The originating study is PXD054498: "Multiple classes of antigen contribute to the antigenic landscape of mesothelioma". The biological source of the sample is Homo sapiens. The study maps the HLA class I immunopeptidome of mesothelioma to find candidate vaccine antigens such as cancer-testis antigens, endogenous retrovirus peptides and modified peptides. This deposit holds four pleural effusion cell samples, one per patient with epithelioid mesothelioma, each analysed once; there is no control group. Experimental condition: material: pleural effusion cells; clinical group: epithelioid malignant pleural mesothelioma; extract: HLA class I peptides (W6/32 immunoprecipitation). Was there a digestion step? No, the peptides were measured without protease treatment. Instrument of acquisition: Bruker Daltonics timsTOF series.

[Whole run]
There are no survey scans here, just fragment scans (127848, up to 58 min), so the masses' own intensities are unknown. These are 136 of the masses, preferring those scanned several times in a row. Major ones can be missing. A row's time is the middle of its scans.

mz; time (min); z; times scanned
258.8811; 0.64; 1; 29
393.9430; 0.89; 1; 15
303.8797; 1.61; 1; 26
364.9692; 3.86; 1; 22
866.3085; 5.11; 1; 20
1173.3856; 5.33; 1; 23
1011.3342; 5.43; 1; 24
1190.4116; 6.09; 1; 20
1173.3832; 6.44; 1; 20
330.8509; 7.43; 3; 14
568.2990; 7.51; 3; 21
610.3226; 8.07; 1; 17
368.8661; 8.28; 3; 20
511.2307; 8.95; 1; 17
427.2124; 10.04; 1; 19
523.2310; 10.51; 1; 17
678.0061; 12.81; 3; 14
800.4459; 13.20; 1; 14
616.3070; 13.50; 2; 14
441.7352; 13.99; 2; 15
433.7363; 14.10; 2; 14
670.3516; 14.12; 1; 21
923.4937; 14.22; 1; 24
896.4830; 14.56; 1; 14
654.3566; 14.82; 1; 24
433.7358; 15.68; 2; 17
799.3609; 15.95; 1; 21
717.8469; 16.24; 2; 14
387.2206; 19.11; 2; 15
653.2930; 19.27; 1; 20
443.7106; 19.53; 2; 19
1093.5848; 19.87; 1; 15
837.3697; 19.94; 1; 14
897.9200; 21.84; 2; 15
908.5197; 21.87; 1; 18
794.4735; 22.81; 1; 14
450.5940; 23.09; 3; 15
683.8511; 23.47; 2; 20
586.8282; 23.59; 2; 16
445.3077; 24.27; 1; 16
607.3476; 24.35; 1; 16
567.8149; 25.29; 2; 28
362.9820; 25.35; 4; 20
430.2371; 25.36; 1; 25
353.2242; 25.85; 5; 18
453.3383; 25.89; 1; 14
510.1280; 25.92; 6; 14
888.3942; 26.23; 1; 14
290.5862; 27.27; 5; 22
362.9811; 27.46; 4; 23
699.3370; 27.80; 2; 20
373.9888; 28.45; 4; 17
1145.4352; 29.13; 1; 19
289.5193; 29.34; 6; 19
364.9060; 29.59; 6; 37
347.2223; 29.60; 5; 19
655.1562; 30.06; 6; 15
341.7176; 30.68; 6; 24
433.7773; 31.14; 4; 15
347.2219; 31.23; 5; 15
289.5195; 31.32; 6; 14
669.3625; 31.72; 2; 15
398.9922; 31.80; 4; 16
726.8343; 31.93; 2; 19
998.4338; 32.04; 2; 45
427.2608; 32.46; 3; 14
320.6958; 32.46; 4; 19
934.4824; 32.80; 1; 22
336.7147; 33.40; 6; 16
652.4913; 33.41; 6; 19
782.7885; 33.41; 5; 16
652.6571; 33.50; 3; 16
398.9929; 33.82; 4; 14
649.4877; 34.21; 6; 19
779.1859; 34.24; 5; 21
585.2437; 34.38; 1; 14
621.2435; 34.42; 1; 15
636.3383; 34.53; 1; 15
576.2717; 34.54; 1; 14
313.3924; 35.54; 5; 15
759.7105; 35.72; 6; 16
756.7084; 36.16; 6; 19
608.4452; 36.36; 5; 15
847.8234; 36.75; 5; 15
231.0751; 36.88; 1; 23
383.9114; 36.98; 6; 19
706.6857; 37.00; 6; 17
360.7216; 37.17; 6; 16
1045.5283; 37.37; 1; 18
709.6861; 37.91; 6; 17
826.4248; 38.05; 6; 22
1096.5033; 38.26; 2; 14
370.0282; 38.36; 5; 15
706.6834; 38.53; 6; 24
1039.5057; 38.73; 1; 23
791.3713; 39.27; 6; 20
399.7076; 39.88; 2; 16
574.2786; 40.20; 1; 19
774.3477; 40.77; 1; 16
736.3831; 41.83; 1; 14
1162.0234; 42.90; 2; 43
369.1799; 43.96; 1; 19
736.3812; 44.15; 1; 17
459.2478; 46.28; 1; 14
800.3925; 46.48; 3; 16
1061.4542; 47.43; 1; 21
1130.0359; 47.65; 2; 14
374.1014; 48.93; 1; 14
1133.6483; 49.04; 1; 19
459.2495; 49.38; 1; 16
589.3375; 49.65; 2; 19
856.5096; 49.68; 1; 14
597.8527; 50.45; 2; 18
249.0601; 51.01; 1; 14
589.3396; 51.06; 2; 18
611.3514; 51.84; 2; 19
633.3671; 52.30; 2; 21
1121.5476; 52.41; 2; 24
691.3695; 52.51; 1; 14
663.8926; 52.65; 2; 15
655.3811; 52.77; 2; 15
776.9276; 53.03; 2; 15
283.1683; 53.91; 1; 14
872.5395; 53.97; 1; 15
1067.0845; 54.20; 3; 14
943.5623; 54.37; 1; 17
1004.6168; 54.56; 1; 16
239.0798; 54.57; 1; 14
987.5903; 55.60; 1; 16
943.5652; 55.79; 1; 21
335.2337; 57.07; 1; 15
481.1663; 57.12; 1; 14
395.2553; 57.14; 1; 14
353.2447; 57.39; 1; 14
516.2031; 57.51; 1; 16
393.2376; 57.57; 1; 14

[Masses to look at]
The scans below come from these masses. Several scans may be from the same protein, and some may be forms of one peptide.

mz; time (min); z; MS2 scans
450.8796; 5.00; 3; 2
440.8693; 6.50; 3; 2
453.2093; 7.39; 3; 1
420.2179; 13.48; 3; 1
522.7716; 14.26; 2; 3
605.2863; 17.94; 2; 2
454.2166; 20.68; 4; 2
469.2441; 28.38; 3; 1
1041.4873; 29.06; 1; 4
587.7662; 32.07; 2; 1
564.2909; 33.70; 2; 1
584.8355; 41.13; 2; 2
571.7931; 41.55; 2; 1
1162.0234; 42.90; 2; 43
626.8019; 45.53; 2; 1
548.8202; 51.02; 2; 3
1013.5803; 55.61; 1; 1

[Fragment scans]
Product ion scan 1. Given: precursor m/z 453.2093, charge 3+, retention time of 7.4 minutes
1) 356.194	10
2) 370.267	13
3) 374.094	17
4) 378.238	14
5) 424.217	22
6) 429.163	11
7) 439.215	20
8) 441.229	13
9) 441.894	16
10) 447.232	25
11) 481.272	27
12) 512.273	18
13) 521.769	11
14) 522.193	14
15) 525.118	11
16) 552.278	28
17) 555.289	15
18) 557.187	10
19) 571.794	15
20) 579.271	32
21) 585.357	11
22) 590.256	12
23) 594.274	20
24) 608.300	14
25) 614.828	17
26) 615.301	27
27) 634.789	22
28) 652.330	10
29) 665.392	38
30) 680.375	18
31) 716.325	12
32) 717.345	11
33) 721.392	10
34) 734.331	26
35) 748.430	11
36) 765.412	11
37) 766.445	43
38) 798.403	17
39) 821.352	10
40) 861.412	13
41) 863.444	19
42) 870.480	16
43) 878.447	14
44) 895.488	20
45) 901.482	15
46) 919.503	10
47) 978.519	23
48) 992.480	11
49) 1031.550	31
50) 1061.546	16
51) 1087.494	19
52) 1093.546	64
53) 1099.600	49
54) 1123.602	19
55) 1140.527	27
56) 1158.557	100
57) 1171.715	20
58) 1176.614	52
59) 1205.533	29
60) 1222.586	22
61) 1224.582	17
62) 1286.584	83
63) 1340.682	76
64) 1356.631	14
Explained peaks:
mz,ion
424.217,y3 +KNY
665.392,y5 +KI
766.445,y6 +T
895.488,y7 +E
521.769,y8^2 +M(ox)
579.271,y9^2 +D
1286.584,y10 +E
821.352,b7
748.430,y6-H2O
878.447,y7-NH3
978.519,y8-CH4SO
1093.546,y9-CH4SO
1140.527,y9-NH3
1222.586,y10-CH4SO
634.789,y10-H2O^2
1158.557,b10-H2O
First choice: AEDM(ox)ETKIKNY [0.99]

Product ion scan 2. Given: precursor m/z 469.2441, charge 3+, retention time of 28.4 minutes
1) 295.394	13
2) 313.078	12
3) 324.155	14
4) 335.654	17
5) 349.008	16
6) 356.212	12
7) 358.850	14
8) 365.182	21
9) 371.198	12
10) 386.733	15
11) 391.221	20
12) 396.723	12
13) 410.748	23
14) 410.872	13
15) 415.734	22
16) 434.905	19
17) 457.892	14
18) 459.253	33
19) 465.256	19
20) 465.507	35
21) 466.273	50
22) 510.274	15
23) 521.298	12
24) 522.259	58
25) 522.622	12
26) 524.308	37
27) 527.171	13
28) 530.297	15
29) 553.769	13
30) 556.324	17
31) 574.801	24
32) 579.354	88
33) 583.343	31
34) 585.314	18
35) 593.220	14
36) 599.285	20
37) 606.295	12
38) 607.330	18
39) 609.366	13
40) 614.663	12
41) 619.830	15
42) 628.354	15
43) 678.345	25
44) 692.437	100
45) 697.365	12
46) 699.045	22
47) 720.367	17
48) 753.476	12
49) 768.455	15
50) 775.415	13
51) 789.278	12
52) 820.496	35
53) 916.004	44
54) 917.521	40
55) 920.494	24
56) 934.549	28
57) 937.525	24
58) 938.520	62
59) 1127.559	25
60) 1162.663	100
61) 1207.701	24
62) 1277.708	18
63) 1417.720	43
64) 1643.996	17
Explained peaks:
mz,ion
466.273,y3 +KRY
579.354,y4 +I
692.437,y5 +L
820.496,y6 +Q
410.748,y6^2
934.549,y7 +N
524.308,y8^2 +L
1162.663,y9 +D
917.521,y7-NH3
459.253,y7-NH3^2
First choice: NEDLNQLIKRY [0.90]

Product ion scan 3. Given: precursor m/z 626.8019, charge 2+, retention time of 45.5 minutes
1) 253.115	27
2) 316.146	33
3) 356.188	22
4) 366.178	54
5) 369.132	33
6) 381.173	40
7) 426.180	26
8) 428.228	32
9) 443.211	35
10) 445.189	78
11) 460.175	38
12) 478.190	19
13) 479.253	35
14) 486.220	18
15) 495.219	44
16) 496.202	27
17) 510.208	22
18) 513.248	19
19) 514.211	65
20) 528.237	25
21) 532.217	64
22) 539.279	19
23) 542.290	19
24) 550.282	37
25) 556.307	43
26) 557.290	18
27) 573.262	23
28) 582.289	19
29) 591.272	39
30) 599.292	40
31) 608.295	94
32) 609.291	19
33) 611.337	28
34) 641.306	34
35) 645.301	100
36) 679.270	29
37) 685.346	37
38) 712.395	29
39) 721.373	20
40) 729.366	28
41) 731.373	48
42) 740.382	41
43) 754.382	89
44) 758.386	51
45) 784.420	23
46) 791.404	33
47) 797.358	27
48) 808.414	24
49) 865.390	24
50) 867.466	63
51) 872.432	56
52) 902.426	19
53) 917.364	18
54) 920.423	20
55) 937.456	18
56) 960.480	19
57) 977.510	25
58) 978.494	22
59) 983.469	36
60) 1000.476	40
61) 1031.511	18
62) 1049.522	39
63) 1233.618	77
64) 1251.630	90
Explained peaks:
mz,ion
253.115,y2 +SF
381.173,y3 +Q
495.219,y4 +N
608.295,y5 +L
721.373,y6 +I
808.414,y7 +S
937.456,y8 +E
316.146,b3 +SEV
445.189,b4 +E
532.217,b5 +S
645.301,b6 +I
758.386,b7 +L
872.432,b8 +N
1000.476,b9 +Q
478.190,y4-NH3
591.272,y5-NH3
920.423,y8-NH3
514.211,b5-H2O
740.382,b7-H2O
983.469,b9-NH3
356.188,LNQ internal
609.291,y5 iso1
First choice: SEVESILNQSF [0.99]

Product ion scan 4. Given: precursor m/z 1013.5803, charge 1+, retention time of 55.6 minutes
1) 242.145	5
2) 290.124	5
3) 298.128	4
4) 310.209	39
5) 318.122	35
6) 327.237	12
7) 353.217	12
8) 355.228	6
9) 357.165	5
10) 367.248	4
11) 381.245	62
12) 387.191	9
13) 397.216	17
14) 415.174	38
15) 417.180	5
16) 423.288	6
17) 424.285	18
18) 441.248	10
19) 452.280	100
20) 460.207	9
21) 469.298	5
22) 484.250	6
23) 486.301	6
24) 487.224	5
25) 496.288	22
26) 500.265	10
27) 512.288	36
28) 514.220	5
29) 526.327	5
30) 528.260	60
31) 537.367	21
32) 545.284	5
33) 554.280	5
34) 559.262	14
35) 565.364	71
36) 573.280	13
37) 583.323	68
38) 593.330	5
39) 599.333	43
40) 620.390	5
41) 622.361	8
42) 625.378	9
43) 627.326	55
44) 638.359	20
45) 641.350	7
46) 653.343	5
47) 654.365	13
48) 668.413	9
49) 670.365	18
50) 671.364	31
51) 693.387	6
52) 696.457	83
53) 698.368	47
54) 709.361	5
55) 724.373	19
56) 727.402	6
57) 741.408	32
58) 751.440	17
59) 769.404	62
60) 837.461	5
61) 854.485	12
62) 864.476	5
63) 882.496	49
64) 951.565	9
Explained peaks:
mz,ion
696.457,y7
318.122,b2 +MW
415.174,b3 +P
528.260,b4 +L
627.326,b5 +V
698.368,b6 +A
769.404,b7 +A
882.496,b8 +L
864.476,b8-H2O
290.124,a2
387.191,a3
500.265,a4
599.333,a5
670.365,a6
741.408,a7
854.485,a8
242.145,VAA internal
310.209,PLV internal
355.228,LVAA internal
381.245,PLVA internal
397.216,WPL internal
452.280,PLVAA internal
496.288,WPLV internal
565.364,PLVAAL internal
First choice: MWPLVAALL [0.99]

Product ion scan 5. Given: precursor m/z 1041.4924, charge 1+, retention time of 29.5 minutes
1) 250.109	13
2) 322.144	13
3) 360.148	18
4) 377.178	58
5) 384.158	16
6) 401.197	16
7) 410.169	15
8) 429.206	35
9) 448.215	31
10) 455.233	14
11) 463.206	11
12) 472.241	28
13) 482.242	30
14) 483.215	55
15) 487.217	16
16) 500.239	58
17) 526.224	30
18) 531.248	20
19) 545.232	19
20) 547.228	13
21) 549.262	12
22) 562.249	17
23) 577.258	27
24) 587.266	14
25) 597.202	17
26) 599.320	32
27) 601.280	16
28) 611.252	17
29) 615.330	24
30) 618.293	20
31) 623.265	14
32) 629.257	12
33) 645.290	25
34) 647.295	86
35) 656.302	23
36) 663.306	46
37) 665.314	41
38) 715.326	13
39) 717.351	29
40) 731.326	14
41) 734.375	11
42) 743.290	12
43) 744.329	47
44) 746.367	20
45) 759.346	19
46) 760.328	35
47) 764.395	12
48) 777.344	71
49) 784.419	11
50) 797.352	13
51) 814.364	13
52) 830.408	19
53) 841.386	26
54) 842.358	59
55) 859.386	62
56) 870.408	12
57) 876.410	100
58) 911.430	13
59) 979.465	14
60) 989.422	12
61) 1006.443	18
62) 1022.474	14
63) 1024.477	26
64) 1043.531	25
Explained peaks:
mz,ion
665.314,y6
764.395,y7 +V
377.178,b3 +NYV
448.215,b4 +A
562.249,b5 +N
663.306,b6 +T
777.344,b7 +N
876.410,b8 +V
463.206,y4-NH3
577.258,y5-NH3
647.295,y6-H2O
746.367,y7-H2O
545.232,b5-NH3
645.290,b6-H2O
759.346,b7-H2O
760.328,b7-NH3
859.386,b8-NH3
1024.477,precursor-NH3
429.206,NTNV internal
First choice: NYVANTNVF [0.99]

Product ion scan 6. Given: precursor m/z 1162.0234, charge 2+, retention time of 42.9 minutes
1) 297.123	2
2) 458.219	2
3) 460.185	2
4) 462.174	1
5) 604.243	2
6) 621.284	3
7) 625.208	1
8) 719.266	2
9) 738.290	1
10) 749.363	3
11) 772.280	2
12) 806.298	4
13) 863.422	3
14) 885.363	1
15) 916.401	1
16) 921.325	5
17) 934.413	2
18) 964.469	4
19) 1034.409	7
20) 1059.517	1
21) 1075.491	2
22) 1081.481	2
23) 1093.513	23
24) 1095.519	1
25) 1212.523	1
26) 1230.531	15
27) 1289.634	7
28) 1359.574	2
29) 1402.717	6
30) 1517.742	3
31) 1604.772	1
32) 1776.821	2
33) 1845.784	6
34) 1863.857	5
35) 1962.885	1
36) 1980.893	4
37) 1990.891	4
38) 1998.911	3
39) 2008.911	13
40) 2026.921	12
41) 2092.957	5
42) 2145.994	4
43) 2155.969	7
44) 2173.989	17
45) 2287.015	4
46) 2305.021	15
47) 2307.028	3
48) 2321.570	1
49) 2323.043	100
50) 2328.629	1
Explained peaks:
mz,ion
749.363,y7
863.422,y8 +N
1517.742,y14
1604.772,y15 +S
1863.857,y18 +GSD
460.185,b4
604.243,b6 +GS
719.266,b7 +D
806.298,b8 +S
1402.717,y13-H2O
1845.784,y18-H2O
885.363,b9-H2O
2173.989,b21-H2O
2323.043,precursor
First choice: TDQDGSDSPRSSLNNSLSDQSL [0.90]

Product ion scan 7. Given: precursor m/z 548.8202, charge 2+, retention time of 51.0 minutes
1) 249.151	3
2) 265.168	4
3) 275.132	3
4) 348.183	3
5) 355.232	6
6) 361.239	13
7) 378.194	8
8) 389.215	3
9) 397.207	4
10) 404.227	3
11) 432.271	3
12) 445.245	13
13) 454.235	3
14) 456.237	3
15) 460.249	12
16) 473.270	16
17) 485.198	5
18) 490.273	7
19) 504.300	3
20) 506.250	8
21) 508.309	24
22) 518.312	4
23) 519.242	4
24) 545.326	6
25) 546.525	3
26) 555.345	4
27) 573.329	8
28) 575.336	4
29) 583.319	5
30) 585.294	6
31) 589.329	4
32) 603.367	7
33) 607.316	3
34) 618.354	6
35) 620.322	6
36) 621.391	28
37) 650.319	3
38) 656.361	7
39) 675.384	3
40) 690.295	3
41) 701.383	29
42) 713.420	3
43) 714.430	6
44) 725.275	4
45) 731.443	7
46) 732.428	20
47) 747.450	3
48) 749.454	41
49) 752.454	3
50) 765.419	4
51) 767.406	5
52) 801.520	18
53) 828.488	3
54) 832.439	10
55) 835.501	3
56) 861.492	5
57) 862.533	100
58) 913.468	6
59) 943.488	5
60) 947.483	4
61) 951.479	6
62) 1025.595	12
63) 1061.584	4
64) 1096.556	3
Explained peaks:
mz,ion
361.239,y3 +TKL
508.309,y4 +F
621.391,y5 +L
749.454,y6 +Q
862.533,y7 +L
1025.595,y8 +Y
589.329,b5
731.443,y6-H2O
732.428,y6-NH3
504.300,y8-H2O^2
355.232,LQL internal
389.215,QLF internal
First choice: AYLQLFTKL [0.99]

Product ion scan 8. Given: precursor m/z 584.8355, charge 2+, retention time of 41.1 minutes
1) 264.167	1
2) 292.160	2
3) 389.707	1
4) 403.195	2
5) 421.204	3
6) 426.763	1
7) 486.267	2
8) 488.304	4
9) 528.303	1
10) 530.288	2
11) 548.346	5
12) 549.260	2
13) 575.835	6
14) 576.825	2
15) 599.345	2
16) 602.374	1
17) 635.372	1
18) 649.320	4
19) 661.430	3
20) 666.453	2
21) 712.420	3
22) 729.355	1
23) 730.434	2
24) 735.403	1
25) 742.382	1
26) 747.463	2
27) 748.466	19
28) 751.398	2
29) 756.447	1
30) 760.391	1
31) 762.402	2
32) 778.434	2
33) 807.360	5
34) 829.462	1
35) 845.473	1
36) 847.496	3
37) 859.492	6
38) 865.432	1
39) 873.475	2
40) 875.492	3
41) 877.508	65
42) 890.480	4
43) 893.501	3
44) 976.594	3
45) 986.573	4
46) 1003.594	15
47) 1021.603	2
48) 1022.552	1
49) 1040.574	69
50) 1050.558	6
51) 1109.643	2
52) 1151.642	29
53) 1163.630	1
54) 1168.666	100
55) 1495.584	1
Explained peaks:
mz,ion
548.346,y4
661.430,y5 +I
748.466,y6 +S
877.508,y7 +E
1040.574,y8 +Y
292.160,b2 +KY
421.204,b3 +E
890.480,b7
1003.594,b8 +L
730.434,y6-H2O
859.492,y7-H2O
1022.552,y8-H2O
403.195,b3-H2O
760.391,b6-NH3
873.475,b7-NH3
986.573,b8-NH3
264.167,a2
575.835,precursor-H2O^2
1168.666,precursor
486.267,ESIR internal
First choice: KYESIRLLF [0.99]

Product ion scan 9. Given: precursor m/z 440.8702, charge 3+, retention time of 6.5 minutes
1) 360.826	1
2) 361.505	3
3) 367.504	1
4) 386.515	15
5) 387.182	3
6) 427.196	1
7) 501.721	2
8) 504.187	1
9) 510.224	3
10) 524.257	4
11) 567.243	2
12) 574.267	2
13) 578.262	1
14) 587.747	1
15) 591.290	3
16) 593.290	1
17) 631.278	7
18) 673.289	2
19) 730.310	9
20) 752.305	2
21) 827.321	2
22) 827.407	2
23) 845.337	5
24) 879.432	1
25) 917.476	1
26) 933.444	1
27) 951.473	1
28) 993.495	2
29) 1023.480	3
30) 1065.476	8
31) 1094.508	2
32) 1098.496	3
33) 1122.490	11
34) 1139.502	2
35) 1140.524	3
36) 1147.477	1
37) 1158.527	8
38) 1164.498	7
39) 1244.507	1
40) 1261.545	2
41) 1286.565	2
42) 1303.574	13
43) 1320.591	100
Explained peaks:
mz,ion
510.224,y4
673.289,y5 +Y
730.310,y6 +G
845.337,y7 +D
1164.498,y9 +YR
591.290,b4
827.321,y7-H2O
1147.477,y9-NH3
574.267,b4-NH3
1065.476,b8-NH3
1122.490,b9-NH3
1320.591,precursor
First choice: RYRDGYRDGY [0.99]

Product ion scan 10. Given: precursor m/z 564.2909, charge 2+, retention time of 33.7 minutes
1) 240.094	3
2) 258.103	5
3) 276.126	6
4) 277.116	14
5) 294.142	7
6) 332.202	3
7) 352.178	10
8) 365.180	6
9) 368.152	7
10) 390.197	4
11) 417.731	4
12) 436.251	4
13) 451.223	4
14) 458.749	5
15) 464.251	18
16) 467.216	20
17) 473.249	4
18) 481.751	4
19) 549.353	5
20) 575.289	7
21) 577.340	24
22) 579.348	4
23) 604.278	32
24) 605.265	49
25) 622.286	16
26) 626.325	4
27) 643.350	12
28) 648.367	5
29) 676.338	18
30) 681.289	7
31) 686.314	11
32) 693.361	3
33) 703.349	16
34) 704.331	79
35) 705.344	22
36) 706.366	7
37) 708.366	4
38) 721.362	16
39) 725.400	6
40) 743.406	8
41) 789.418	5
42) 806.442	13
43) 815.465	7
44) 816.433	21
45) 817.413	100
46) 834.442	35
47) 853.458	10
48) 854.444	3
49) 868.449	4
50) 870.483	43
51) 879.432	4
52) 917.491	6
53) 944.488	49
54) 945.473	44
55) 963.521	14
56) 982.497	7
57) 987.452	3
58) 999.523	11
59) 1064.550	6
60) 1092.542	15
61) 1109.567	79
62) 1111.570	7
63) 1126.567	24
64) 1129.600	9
Explained peaks:
mz,ion
294.142,y2 +QF
643.350,y5 +HVL
870.483,y8 +GAV
999.523,y9 +E
258.103,b2 +QE
622.286,b6
721.362,b7 +V
834.442,b8 +L
417.731,b8^2
481.751,b9^2 +Q
277.116,y2-NH3
390.197,y3-NH3
626.325,y5-NH3
725.400,y6-NH3
853.458,y8-NH3
982.497,y9-NH3
240.094,b2-H2O
368.152,b4-H2O
467.216,b5-H2O
604.278,b6-H2O
605.265,b6-NH3
703.349,b7-H2O
704.331,b7-NH3
352.178,b7-H2O^2
816.433,b8-H2O
817.413,b8-NH3
944.488,b9-H2O
945.473,b9-NH3
473.249,b9-NH3^2
693.361,a7
806.442,a8
705.344,b7-NH3 iso1
First choice: QEGAVHVLQF [0.99]

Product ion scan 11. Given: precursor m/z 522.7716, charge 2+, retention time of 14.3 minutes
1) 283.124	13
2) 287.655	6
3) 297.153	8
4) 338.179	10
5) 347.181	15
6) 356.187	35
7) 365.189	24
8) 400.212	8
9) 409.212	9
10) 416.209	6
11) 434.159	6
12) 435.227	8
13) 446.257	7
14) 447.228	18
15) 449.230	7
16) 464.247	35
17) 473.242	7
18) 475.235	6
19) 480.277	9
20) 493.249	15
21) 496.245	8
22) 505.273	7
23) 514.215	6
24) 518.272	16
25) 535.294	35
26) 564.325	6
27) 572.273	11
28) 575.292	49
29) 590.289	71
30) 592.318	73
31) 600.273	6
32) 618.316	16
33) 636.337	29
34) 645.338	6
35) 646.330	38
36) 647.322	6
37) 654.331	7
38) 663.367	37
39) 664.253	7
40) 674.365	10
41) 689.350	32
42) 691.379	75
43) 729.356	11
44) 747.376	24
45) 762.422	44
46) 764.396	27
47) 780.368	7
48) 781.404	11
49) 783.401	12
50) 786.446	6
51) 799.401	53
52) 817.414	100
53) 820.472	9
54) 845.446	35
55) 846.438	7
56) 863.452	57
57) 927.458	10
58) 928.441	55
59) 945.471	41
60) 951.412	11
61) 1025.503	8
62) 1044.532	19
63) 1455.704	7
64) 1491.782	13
Explained peaks:
mz,ion
283.124,y2 +TY
590.289,y5 +HVA
689.350,y6 +V
817.414,y7 +Q
409.212,y7^2
945.471,y8 +Q
473.242,y8^2
356.187,b3 +VQQ
592.318,b5 +VH
691.379,b6 +V
762.422,b7 +A
863.452,b8 +T
435.227,y4-H2O
572.273,y5-H2O
799.401,y7-H2O
400.212,y7-H2O^2
927.458,y8-H2O
928.441,y8-NH3
464.247,y8-H2O^2
338.179,b3-H2O
575.292,b5-NH3
287.655,b5-H2O^2
674.365,b6-NH3
845.446,b8-H2O
846.438,b8-NH3
564.325,a5
1044.532,precursor
365.189,QVH internal
493.249,QQVH internal
First choice: VQQVHVATY [0.99]

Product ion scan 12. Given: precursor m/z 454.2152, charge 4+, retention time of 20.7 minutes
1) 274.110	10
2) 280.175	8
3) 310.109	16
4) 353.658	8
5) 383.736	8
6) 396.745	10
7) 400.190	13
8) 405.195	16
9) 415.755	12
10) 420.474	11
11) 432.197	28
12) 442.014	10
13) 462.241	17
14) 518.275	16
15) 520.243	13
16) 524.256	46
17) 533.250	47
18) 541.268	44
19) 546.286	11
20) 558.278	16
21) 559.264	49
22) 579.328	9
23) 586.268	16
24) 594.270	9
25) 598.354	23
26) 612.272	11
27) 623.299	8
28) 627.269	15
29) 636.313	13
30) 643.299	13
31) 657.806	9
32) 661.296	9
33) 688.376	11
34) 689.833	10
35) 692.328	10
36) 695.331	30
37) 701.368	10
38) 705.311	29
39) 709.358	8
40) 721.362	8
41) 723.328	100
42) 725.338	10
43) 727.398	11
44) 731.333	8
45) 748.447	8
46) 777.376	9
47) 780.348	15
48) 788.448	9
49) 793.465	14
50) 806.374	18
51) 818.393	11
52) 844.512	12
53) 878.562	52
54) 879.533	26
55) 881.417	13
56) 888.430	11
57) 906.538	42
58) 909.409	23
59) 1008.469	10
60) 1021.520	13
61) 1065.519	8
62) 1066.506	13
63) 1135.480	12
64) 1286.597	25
Explained peaks:
mz,ion
541.268,y5
806.374,y8 +GAH
400.190,b4
586.268,b5 +W
723.328,b6 +H
909.409,b7 +W
1008.469,b8 +V
533.250,b9^2 +G
310.109,y3-NH3
661.296,y6-NH3
888.430,y9-NH3
705.311,b6-H2O
353.658,b6-NH3^2
558.278,a5
695.331,a6
881.417,a7
First choice: EGRGWHWVGAHTLGHN [0.90]

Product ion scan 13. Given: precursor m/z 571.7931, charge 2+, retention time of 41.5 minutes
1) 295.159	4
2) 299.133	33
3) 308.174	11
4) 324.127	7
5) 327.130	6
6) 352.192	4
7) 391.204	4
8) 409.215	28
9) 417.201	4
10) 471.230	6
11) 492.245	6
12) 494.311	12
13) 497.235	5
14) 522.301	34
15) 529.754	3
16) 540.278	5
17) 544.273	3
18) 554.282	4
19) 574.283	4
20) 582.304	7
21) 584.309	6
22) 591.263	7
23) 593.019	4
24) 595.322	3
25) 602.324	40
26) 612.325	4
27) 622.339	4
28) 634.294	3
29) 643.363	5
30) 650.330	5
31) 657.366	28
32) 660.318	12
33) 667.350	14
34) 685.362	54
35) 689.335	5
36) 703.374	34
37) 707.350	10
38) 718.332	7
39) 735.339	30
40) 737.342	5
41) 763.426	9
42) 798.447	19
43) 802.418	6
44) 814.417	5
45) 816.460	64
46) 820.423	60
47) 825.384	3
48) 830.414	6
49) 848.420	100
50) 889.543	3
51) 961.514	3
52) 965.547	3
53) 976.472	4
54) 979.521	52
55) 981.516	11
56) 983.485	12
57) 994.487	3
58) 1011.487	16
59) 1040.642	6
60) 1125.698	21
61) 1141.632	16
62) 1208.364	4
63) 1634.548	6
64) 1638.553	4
Explained peaks:
mz,ion
295.159,y2 +YL
602.324,y5 +HGL
703.374,y6 +T
352.192,y6^2
816.460,y7 +L
979.521,y8 +Y
327.130,b2 +YY
735.339,b6
848.420,b7 +L
1011.487,b8 +Y
685.362,y6-H2O
798.447,y7-H2O
961.514,y8-H2O
660.318,b5-H2O
830.414,b7-H2O
497.235,b8-H2O^2
299.133,a2
707.350,a6
820.423,a7
983.485,a8
308.174,HGL internal
409.215,LTHG internal
471.230,HGLY internal
First choice: YYLTHGLYL [0.99]

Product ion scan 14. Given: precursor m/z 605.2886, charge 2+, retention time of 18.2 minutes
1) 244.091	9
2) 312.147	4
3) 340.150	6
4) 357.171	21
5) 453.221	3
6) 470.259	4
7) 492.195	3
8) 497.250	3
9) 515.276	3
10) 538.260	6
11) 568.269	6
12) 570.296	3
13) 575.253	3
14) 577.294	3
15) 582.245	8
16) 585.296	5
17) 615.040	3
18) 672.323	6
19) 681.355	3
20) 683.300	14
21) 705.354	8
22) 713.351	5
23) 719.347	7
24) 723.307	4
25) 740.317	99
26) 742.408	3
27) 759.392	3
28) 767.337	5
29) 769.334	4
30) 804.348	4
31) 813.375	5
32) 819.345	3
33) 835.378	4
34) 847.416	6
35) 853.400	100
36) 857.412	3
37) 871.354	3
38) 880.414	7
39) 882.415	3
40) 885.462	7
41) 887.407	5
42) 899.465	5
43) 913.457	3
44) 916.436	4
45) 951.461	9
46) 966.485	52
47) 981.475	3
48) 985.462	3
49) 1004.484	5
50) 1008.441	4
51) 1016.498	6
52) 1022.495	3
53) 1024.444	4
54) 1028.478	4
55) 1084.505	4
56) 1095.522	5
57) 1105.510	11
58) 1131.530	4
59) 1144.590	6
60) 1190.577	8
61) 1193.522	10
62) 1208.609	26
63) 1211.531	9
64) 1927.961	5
Explained peaks:
mz,ion
582.245,y4
683.300,y5 +T
740.317,y6 +G
853.400,y7 +L
966.485,y8 +I
1095.522,y9 +E
244.091,b2 +NE
357.171,b3 +I
470.259,b4 +L
913.457,b8
1028.478,b9 +D
723.307,y6-NH3
835.378,y7-H2O
340.150,b3-NH3
885.462,a8
First choice: NEILGTERDY [0.99]

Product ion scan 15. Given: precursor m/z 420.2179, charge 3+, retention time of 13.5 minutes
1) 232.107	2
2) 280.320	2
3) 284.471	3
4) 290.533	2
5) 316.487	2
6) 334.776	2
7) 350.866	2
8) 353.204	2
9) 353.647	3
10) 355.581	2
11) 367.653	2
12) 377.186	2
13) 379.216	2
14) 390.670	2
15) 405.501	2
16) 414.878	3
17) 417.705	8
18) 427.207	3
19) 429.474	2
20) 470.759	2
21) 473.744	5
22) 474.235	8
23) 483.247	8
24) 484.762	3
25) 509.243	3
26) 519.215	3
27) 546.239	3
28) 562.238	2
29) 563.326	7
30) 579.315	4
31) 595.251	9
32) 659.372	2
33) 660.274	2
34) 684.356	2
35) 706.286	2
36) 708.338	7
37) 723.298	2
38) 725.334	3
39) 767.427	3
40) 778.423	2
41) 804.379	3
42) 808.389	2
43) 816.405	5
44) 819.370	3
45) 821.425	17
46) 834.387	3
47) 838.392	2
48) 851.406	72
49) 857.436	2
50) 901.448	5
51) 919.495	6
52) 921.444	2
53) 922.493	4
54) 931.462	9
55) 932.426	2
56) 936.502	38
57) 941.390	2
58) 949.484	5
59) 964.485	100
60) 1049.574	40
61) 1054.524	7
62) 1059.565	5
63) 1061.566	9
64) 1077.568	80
Explained peaks: no assignments
First choice: unknown

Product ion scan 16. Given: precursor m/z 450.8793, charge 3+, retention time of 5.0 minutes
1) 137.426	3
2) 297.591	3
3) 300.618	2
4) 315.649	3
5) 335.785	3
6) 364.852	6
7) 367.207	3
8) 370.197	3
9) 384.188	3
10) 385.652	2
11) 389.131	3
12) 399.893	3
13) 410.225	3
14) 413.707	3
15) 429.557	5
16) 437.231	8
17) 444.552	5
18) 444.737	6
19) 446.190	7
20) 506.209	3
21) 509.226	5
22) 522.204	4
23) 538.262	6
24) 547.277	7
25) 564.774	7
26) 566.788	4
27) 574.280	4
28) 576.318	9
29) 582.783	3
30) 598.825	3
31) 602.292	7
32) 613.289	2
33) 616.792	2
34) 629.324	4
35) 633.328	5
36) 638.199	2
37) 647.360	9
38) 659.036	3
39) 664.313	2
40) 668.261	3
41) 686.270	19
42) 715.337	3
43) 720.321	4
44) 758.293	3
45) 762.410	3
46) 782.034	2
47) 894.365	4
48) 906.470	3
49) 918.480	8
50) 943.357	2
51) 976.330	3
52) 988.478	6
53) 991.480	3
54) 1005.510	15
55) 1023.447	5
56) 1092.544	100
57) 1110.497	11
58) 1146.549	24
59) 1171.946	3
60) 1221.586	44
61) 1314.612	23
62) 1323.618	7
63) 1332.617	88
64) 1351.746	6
Explained peaks:
mz,ion
576.318,y4
647.360,y5 +A
918.480,y7 +RD
1005.510,y8 +S
1092.544,y9 +S
364.852,y9^3
1221.586,y10 +E
1146.549,b10
988.478,y8-NH3
538.262,y9-NH3^2
602.292,y10-H2O^2
686.270,b6-H2O
758.293,b7-NH3
564.774,b10-H2O^2
446.190,SSRD internal
First choice: EESSRDASRKW [0.99]

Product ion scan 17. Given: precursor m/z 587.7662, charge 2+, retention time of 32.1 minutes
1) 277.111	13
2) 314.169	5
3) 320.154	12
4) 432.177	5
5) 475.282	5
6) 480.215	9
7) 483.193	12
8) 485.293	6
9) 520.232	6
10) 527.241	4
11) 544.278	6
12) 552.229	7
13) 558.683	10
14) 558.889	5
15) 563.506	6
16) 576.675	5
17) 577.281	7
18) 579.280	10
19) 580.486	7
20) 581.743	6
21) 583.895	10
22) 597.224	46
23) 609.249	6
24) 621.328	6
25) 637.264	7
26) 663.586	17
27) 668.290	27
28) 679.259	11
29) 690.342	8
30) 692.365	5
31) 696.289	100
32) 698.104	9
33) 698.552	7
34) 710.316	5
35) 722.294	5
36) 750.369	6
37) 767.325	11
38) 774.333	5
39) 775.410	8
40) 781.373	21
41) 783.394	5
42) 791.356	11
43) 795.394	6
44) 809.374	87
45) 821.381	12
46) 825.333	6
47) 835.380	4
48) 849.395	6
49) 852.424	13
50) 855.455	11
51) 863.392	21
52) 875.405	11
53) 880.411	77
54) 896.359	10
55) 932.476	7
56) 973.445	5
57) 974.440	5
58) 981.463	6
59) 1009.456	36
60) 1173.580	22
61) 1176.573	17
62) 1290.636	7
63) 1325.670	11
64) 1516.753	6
Explained peaks:
mz,ion
692.365,y6
821.381,y7 +E
483.193,b4
597.224,b5 +N
696.289,b6 +V
809.374,b7 +L
880.411,b8 +A
1009.456,b9 +E
277.111,y2-H2O
679.259,b6-NH3
791.356,b7-H2O
863.392,b8-NH3
668.290,a6
781.373,a7
852.424,a8
981.463,a9
314.169,LAE internal
480.215,HENV internal
First choice: SEHENVLAEF [0.99]

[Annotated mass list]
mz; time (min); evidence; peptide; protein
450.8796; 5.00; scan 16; EESSRDASRKW; PREX1
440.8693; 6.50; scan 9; RYRDGYRDGY; EIF4B
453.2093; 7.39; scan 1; AEDM(ox)ETKIKNY; COX6B1
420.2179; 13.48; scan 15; not assigned; -
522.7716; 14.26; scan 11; VQQVHVATY; NRF1
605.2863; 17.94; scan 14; NEILGTERDY; PREX1
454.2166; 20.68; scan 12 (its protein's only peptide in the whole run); EGRGWHWVGAHTLGHN; PGLYRP2 (rests on one peptide)
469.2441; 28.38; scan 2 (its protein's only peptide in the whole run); NEDLNQLIKRY; NOC3L (rests on one peptide)
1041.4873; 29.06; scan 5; NYVANTNVF; PREX1
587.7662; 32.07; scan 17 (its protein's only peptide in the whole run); SEHENVLAEF; FBXO2 (rests on one peptide)
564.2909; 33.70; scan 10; QEGAVHVLQF; SNX14
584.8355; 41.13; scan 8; KYESIRLLF; SNX14
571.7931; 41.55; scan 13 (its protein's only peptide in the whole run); YYLTHGLYL; PIGU (rests on one peptide)
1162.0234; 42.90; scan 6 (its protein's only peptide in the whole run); TDQDGSDSPRSSLNNSLSDQSL; FOXJ3 (rests on one peptide)
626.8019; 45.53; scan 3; SEVESILNQSF; PREX1
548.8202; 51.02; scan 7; AYLQLFTKL; PREX1
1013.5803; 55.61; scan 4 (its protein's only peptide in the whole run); MWPLVAALL; CD47 (rests on one peptide)

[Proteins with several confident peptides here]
- Scans 3, 5, 7, 14 and 16: 5 peptides of Phosphatidylinositol 3,4,5-trisphosphate-dependent Rac exchanger 1 protein (PREX1, Q8TCU6). These scans cover residues 55-64, 682-692, 1078-1086, 1357-1367 and 1419-1427 of its 1659 residues.
- Scans 8 and 10: 2 peptides of Sorting nexin-14 (SNX14, Q9Y5W7). These scans cover residues 356-365 and 896-904 of its 946 residues.